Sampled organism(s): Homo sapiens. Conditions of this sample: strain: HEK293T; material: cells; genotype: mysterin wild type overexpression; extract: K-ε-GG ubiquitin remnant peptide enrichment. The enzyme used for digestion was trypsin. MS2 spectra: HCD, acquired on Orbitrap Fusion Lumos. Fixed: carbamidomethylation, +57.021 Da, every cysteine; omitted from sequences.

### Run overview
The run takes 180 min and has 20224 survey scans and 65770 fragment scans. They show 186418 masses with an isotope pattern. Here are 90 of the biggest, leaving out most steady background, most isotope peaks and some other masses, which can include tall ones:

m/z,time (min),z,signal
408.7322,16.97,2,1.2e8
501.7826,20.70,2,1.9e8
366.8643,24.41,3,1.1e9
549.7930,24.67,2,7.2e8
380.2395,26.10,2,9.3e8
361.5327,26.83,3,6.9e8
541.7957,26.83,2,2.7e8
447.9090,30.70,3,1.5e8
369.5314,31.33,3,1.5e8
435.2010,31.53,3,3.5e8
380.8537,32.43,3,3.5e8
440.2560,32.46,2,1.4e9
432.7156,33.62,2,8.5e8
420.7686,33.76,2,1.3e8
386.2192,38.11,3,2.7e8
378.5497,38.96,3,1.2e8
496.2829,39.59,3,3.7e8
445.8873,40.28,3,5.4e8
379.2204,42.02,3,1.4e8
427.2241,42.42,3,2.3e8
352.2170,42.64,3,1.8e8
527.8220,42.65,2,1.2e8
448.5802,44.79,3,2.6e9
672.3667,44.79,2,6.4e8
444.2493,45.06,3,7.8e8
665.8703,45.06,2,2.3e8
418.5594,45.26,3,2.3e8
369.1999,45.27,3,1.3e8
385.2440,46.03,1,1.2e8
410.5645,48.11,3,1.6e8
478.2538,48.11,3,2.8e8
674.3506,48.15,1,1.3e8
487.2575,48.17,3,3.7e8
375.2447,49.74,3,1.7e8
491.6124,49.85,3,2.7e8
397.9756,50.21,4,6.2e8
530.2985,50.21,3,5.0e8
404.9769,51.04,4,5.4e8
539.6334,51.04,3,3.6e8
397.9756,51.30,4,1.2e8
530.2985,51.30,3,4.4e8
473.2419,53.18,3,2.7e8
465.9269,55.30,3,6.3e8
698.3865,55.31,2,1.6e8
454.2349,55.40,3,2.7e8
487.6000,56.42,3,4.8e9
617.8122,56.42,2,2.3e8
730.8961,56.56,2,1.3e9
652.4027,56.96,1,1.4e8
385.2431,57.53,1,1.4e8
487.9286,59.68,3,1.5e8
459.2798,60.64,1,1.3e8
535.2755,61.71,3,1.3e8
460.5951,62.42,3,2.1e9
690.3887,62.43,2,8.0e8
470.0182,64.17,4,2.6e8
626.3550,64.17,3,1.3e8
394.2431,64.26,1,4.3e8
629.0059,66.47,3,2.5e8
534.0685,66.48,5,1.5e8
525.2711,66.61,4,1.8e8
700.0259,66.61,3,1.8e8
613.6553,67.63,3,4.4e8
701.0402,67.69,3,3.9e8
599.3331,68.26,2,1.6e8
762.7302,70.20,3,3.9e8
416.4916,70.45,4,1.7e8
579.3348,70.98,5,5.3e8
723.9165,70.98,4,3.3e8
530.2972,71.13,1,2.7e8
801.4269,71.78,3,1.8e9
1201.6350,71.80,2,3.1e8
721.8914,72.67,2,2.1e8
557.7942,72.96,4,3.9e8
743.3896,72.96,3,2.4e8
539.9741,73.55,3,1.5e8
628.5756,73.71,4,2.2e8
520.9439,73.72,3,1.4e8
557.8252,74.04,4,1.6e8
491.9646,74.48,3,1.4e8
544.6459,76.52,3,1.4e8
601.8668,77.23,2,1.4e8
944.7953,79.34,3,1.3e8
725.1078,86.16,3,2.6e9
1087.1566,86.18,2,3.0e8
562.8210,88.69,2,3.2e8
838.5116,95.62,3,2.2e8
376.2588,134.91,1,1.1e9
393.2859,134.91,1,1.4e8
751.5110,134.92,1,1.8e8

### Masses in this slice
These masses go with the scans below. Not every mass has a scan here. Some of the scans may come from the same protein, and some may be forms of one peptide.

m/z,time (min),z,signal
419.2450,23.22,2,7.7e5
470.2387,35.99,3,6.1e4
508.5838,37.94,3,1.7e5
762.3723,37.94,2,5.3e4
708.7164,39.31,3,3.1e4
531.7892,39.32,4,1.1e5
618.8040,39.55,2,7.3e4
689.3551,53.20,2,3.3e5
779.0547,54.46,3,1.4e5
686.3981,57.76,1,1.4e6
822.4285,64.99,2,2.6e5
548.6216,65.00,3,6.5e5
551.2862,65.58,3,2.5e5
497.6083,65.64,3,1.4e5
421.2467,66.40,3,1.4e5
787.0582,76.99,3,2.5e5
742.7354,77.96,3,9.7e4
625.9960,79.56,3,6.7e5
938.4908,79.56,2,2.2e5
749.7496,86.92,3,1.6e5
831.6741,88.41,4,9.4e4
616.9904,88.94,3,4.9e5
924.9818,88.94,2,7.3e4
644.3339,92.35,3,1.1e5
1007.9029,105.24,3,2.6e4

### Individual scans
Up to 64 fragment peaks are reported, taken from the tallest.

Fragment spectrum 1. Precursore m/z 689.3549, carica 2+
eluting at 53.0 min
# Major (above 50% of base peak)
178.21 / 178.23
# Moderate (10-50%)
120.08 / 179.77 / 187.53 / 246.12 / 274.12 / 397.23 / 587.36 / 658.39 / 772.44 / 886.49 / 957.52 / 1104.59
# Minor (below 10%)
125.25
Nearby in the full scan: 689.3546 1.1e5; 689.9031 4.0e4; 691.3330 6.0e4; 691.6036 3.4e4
Annotated peaks: 120.08 imm F | 246.12 a2 | 274.12 b2 | 587.36 y4 | 772.44 y6 | 886.49 y7 | 957.52 y8 | 1104.59 y9
Proposed sequence: SWFANNAGLK(+114.04)R
Confidence: almost certain, 99%

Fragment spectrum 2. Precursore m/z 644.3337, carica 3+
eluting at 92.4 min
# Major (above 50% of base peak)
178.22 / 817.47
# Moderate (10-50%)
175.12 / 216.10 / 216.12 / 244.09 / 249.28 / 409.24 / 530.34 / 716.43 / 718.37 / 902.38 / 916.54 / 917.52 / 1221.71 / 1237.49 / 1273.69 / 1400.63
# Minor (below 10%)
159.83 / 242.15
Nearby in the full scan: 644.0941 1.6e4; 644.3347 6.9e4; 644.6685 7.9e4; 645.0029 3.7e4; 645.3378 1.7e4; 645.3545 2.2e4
Annotated peaks: 175.12 y1 | 216.10 a2 | 244.09 b2 | 409.24 y5(2+) | 530.34 y3 | 716.43 y4 | 817.47 y5 | 902.38 b8 | 916.54 y6 | 1273.69 y9
Proposed sequence: NETVDVEDIVTWLK(+114.04)R
Confidence: almost certain, 99%

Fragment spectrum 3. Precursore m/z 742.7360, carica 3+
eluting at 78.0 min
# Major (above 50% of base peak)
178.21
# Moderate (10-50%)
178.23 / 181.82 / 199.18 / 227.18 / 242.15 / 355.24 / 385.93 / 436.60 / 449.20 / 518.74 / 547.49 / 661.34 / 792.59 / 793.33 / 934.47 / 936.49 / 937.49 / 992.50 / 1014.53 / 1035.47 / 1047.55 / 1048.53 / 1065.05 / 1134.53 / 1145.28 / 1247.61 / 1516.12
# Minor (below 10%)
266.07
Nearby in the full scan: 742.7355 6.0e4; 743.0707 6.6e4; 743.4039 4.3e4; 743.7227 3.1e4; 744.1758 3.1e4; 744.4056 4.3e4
Annotated peaks: 199.18 a2 | 227.18 b2 | 355.24 b3 | 793.33 y7 | 936.49 y16(2+) | 1035.47 y8 | 1134.53 y9 | 1247.61 y10
Proposed sequence: LLQPVVDTILVK(+114.04)CADANSR
Confidence: highly likely, 90%

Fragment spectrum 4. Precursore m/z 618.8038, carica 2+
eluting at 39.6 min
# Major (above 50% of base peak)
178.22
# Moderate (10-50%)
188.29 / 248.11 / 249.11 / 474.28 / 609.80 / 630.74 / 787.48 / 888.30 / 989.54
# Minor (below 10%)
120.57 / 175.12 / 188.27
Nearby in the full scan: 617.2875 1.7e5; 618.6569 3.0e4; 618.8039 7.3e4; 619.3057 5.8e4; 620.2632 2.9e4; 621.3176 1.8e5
Annotated peaks: 175.12 y1 | 474.28 y3 | 609.80 parent-H2O(2+) | 787.48 y6 | 989.54 y8
Proposed sequence: CSDSSLLGK(+114.04)R
Confidence: highly likely, 90%

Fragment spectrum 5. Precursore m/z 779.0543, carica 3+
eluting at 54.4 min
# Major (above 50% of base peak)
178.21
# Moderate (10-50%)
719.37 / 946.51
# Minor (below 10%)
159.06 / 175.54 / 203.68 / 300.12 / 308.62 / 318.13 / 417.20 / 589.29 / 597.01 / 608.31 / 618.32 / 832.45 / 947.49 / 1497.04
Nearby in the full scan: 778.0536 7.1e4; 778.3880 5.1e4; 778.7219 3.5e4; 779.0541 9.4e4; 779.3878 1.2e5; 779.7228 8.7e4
Annotated peaks: 300.12 b3-H2O | 318.13 b3 | 417.20 b4 | 618.32 y5 | 719.37 y6 | 832.45 y7 | 946.51 y8
Proposed sequence: STEVQK(+114.04)SQSTAQNLTSDIQR
Confidence: highly likely, 90%

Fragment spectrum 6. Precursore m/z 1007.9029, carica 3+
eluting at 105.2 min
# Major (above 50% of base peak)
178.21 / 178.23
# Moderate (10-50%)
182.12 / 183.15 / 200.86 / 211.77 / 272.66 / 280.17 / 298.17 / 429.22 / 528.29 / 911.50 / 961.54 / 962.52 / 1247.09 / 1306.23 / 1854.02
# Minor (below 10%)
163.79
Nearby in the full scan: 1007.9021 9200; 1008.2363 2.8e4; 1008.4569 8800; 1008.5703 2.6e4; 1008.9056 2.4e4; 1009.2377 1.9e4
Annotated peaks: 280.17 b3-H2O | 298.17 b3 | 961.54 y9 | 1306.23 y23(2+) | 1854.02 y16
Proposed sequence: LSPLPSLMVVMPLAQIK(+114.04)QPMTLGTITK
Confidence: about even, 60%

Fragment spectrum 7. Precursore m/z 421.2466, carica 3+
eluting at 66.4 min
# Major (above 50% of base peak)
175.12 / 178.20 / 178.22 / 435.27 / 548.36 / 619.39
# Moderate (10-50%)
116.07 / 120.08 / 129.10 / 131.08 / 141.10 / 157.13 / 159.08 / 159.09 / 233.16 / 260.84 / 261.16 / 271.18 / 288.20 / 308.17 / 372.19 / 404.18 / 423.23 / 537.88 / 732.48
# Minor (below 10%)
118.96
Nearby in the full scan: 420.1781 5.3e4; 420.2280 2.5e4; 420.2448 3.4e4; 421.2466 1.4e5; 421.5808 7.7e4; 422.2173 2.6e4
Annotated peaks: 120.08 imm F | 131.08 a2 | 159.08 b2 | 175.12 y1 | 233.16 int(LF-CO) | 261.16 int(LF) | 271.18 y2-NH3 | 288.20 y2 | 372.19 int(EK(+114.04)) | 435.27 y3 | 548.36 y4 | 619.39 y5 | 732.48 y6
Proposed sequence: SAEK(+114.04)LALFLR
Confidence: almost certain, 99%

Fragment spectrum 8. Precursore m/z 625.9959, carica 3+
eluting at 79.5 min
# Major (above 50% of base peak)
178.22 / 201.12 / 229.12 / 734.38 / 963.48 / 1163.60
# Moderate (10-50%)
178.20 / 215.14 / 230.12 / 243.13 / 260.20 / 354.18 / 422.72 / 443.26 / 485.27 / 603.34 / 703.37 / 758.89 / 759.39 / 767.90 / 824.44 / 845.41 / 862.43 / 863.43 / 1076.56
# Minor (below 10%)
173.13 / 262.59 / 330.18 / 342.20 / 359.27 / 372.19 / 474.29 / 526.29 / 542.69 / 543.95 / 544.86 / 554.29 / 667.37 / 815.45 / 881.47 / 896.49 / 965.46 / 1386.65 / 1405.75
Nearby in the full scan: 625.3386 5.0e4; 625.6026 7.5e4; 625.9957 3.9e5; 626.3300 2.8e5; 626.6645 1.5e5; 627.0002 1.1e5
Annotated peaks: 201.12 a2 | 215.14 int(LT) | 229.12 b2 | 243.13 int(EI) | 260.20 y2 | 330.18 int(K(+114.04)S) | 342.20 b3 | 354.18 int(EK(+114.04)-H2O) | 359.27 y3 | 372.19 int(EK(+114.04)) | 422.72 y7-H2O(2+) | 443.26 int(K(+114.04)SL) | 474.29 y4 | 485.27 int(IEK(+114.04)) | 603.34 y5 | 703.37 y11(2+) | 734.38 y6 | 758.89 y12-H2O(2+) | 759.39 y12-NH3(2+) | 767.90 y12(2+) | 824.44 y13(2+) | 845.41 y7-NH3 | 862.43 y7 | 963.48 y8 | 1076.56 y9 | 1163.60 y10 | 1405.75 y11
Proposed sequence: VEIEK(+114.04)SLTQMEDVLK
Confidence: almost certain, 99%

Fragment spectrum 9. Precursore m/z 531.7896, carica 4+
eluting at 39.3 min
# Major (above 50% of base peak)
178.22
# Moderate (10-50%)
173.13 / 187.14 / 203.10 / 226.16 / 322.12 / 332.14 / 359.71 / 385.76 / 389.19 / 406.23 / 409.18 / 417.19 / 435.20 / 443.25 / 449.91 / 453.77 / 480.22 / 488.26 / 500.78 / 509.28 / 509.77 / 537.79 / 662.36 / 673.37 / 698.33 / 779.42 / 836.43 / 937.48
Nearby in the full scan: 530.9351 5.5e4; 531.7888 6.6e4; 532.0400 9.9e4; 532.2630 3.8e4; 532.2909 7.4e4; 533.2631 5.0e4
Annotated peaks: 406.23 y4 | 509.28 b9(2+) | 537.79 b10(2+) | 673.37 b13(2+) | 779.42 y6 | 836.43 y7 | 937.48 y8
Proposed sequence: VAHRPVTQQGLTGMK(+114.04)TGTK
Confidence: highly likely, 90%

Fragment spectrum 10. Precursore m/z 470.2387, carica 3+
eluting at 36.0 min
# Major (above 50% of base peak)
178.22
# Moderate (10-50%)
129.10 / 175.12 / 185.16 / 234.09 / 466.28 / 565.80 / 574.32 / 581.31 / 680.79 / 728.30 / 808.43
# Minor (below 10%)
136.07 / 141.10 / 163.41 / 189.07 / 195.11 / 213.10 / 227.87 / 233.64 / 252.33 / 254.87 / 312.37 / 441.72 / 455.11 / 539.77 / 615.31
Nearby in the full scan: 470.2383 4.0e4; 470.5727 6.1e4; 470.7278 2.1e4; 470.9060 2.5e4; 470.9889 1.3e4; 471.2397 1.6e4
Annotated peaks: 136.07 imm Y | 175.12 y1 | 233.64 y3(2+) | 234.09 a2 | 466.28 y3 | 565.80 y8-NH3(2+) | 574.32 y8(2+) | 581.31 y4 | 808.43 y6
Proposed sequence: CTPK(+114.04)NLDYKR
Confidence: almost certain, 99%

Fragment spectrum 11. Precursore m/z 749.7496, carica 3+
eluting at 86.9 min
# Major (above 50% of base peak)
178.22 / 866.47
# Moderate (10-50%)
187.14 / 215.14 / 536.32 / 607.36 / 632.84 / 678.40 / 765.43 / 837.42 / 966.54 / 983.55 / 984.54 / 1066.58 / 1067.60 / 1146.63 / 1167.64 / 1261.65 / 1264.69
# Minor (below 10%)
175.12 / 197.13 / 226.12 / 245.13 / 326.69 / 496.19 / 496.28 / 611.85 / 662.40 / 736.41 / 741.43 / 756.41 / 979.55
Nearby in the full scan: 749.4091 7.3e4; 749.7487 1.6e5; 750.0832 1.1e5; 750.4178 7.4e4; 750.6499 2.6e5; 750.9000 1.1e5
Annotated peaks: 175.12 y1 | 215.14 a2 | 536.32 y4 | 607.36 y5 | 632.84 y12(2+) | 678.40 y6 | 756.41 b6 | 765.43 y7 | 866.47 y8 | 966.54 b8-NH3 | 979.55 y9 | 983.55 b8 | 1066.58 y10 | 1167.64 y11 | 1264.69 y12
Proposed sequence: EITK(+114.04)GLNLPTSITSAAFTLR
Confidence: almost certain, 99%

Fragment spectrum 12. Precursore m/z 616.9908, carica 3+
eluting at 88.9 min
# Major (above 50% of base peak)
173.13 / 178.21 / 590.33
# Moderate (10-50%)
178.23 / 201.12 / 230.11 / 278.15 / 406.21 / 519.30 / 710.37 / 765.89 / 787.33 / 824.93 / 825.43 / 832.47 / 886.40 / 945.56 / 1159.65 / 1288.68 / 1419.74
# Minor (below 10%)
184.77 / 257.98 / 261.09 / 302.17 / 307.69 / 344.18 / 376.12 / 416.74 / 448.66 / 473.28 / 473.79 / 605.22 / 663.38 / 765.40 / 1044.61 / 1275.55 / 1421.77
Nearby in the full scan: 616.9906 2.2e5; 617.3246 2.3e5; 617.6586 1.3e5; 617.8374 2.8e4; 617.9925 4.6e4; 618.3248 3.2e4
Annotated peaks: 173.13 a2 | 201.12 b2 | 230.11 int(TQ) | 261.09 int(ME) | 278.15 y2 | 302.17 b3 | 376.12 int(MED) | 406.21 y3 | 416.74 y6(2+) | 473.28 y7(2+) | 519.30 y4 | 590.33 y5 | 710.37 y11(2+) | 765.40 y12-H2O(2+) | 765.89 y12-NH3(2+) | 787.33 b7-H2O | 824.93 y13(2+) | 825.43 y13(2+) M+1 | 832.47 y6 | 886.40 b8-H2O | 945.56 y7 | 1159.65 y9 | 1288.68 y10 | 1419.74 y11
Proposed sequence: SLTQMEDVLK(+114.04)ALQMK
Confidence: almost certain, 99%

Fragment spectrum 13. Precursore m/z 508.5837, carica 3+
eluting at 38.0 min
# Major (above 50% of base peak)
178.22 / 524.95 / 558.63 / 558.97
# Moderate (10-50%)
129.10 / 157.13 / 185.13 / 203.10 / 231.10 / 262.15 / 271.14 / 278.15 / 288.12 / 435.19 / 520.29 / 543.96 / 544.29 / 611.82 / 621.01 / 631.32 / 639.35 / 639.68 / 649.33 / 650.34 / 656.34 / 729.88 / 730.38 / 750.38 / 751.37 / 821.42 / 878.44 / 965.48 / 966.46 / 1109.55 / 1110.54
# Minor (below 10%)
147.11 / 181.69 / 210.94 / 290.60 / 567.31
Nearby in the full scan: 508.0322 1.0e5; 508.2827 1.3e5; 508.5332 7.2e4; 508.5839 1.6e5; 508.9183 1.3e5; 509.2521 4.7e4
Annotated peaks: 129.10 y1-H2O | 147.11 y1 | 157.13 a2 | 185.13 b2 | 278.15 y2 | 288.12 int(TEG) | 520.29 y3 | 750.38 y5 | 821.42 y6 | 878.44 y7 | 965.48 y8
Proposed sequence: LATEGSSGATEK(+114.04)MK
Confidence: almost certain, 99%

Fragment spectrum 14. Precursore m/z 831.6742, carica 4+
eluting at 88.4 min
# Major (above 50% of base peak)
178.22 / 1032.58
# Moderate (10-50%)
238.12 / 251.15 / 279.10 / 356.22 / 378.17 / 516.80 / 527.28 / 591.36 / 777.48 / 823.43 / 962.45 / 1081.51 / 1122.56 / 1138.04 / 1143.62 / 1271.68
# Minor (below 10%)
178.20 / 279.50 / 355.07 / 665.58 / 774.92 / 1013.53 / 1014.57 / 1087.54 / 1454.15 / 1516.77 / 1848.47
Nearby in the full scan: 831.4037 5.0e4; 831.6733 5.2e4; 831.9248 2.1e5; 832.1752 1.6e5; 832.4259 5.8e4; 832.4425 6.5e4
Annotated peaks: 516.80 y10(2+) | 591.36 y5 | 962.45 b17(2+) | 1014.57 y10-H2O | 1032.58 y10 | 1138.04 b21-NH3(2+)
Proposed sequence: K(+114.04)EEMPATKGGFSFGNVEPASLPSASVFVLGR
Confidence: less likely, 35%
Other contenders: KEEMPATK(+114.04)GGFSFGNVEPASLPSASVFVLGR (less likely, 25%)

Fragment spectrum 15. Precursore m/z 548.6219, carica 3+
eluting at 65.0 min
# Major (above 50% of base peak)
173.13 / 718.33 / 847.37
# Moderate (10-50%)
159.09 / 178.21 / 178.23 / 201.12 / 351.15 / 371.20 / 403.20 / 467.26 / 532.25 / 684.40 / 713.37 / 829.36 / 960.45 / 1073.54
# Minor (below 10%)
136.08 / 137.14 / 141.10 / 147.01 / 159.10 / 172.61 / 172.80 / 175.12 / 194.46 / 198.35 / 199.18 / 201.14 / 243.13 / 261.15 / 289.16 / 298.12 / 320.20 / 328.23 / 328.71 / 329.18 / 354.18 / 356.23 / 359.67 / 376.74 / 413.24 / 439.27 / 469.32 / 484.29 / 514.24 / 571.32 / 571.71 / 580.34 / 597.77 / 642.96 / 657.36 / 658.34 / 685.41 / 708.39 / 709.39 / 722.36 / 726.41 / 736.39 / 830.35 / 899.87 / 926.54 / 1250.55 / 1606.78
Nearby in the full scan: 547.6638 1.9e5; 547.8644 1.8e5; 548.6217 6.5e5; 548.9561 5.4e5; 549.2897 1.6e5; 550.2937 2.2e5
Annotated peaks: 159.09 imm W | 173.13 a2 | 175.12 y1 | 201.12 b2 | 243.13 int(IE) | 289.16 y2 | 328.23 int(K(+114.04)L-CO) | 329.18 b3 | 351.15 y5-NH3(2+) | 356.23 int(K(+114.04)L) | 359.67 y5(2+) | 371.20 int(QK(+114.04)) | 403.20 y3 | 484.29 int(IQK(+114.04)) | 514.24 y4-H2O | 532.25 y4 | 571.32 b4 | 658.34 y9(2+) | 684.40 b5 | 713.37 y10-H2O(2+) | 718.33 y5 | 722.36 y10(2+) | 829.36 y6-H2O | 830.35 y6-NH3 | 847.37 y6 | 926.54 b7 | 960.45 y7 | 1073.54 y8
Proposed sequence: SIQK(+114.04)LIEWENNR
Confidence: almost certain, 99%

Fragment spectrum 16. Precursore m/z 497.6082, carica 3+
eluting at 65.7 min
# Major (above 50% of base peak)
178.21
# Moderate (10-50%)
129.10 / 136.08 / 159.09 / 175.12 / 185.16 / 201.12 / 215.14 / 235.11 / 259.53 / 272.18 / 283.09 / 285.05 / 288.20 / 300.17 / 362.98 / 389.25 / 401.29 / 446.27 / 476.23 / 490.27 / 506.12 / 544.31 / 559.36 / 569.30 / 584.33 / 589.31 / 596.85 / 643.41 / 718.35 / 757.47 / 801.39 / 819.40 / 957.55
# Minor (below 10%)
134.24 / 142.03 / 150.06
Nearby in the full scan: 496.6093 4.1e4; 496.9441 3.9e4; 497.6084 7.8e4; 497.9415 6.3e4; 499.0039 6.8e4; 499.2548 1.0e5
Annotated peaks: 136.08 imm Y | 159.09 imm W | 175.12 y1 | 272.18 a2 | 288.20 y2 | 300.17 b2 | 401.29 y3 | 757.47 y5 | 957.55 y7
Proposed sequence: WLAYAENK(+114.04)LIR
Confidence: almost certain, 99%

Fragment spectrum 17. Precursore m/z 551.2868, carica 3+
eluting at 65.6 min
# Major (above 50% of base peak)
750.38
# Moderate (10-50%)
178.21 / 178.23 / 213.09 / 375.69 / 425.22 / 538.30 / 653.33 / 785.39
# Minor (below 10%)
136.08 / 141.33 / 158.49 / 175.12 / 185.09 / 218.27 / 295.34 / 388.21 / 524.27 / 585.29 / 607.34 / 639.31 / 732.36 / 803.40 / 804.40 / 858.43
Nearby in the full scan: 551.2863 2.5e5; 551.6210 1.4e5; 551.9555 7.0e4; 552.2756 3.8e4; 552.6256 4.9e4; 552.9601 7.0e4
Annotated peaks: 136.08 imm Y | 175.12 y1 | 185.09 int(PD-CO) | 213.09 int(PD) | 375.69 y6(2+) | 425.22 y3 | 538.30 y4 | 639.31 b5-NH3 | 653.33 y5 | 732.36 y6-H2O | 750.38 y6 | 785.39 b6-H2O | 803.40 b6
Proposed sequence: QDK(+114.04)AVFVPDIYSR
Confidence: almost certain, 99%

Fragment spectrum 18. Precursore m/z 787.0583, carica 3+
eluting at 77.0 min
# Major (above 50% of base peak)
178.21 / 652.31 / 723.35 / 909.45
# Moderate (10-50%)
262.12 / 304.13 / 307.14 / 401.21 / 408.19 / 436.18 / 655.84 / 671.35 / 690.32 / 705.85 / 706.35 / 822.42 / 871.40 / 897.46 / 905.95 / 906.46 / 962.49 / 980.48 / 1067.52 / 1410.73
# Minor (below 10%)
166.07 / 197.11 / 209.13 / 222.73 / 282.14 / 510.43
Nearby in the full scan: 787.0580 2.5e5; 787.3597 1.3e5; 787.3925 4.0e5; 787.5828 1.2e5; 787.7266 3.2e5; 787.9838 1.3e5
Annotated peaks: 262.12 int(FN) | 304.13 b3-H2O | 307.14 y2 | 401.21 int(K(+114.04)SA) | 408.19 y3 | 436.18 b4 | 652.31 y5 | 690.32 b7-NH3 | 705.85 y12(2+) | 723.35 y6 | 822.42 y7 | 905.95 y16(2+) | 906.46 y16(2+) M+1 | 909.45 y8 | 962.49 y17(2+) | 980.48 y9 | 1067.52 y10
Proposed sequence: SSFNLGTIETK(+114.04)SASVAPFTCK
Confidence: almost certain, 99%

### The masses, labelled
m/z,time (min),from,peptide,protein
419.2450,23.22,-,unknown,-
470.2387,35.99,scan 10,CTPK(+114.04)NLDYKR,MIS18A
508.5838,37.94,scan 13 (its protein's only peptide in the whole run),LATEGSSGATEK(+114.04)MK,BSDC1 (rests on one peptide)
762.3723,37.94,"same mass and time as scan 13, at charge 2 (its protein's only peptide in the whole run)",LATEGSSGATEK(+114.04)MK,BSDC1 (rests on one peptide)
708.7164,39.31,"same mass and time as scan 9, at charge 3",VAHRPVTQQGLTGMK(+114.04)TGTK,IFT74
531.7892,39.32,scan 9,VAHRPVTQQGLTGMK(+114.04)TGTK,IFT74
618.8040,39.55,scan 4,CSDSSLLGK(+114.04)R,MIS18A
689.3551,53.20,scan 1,SWFANNAGLK(+114.04)R,BCAS3
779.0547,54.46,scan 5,STEVQK(+114.04)SQSTAQNLTSDIQR,IFT74
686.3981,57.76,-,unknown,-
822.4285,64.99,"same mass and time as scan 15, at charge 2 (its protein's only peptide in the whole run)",SIQK(+114.04)LIEWENNR,CHIC1 (rests on one peptide)
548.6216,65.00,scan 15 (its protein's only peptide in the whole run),SIQK(+114.04)LIEWENNR,CHIC1 (rests on one peptide)
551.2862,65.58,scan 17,QDK(+114.04)AVFVPDIYSR,UFL1
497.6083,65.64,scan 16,WLAYAENK(+114.04)LIR,BCAS3
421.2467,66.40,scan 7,SAEK(+114.04)LALFLR,ZCCHC3
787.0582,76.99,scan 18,SSFNLGTIETK(+114.04)SASVAPFTCK,NUP153
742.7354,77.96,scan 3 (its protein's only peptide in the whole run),LLQPVVDTILVK(+114.04)CADANSR,MAP3K1 (rests on one peptide)
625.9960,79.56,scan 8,VEIEK(+114.04)SLTQMEDVLK,MIS18A
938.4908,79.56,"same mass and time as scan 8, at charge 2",VEIEK(+114.04)SLTQMEDVLK,MIS18A
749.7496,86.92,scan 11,EITK(+114.04)GLNLPTSITSAAFTLR,ARID3A (or a close relative)
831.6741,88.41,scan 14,K(+114.04)EEMPATKGGFSFGNVEPASLPSASVFVLGR (only a guess),"NUP153, if the peptide is right"
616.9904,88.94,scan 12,SLTQMEDVLK(+114.04)ALQMK,MIS18A
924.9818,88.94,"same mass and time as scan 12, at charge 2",SLTQMEDVLK(+114.04)ALQMK,MIS18A
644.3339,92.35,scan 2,NETVDVEDIVTWLK(+114.04)R,ZCCHC3
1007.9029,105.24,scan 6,LSPLPSLMVVMPLAQIK(+114.04)QPMTLGTITK (uncertain),"BCAS3, if the peptide is right"

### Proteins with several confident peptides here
- Scans 1 and 16: 2 peptides of BCAS3 microtubule associated cell migration factor (BCAS3, Q9H6U6). These scans cover residues 239-249 and 590-600 of its 928 residues. Scan 6 may belong here too.
- Scans 2 and 7: 2 peptides of Zinc finger CCHC domain-containing protein 3 (ZCCHC3, Q9NUD5). These scans cover residues 218-227 and 261-275 of its 403 residues.
- Scans 4, 8, 10 and 12: 4 peptides of Protein Mis18-alpha (MIS18A, Q9NYP9). These scans cover residues 25-34, 154-163 and 199-218 of its 233 residues.
- Scans 5 and 9: 2 peptides of Intraflagellar transport protein 74 homolog (IFT74, Q96LB3). These scans cover residues 67-85 and 429-448 of its 600 residues.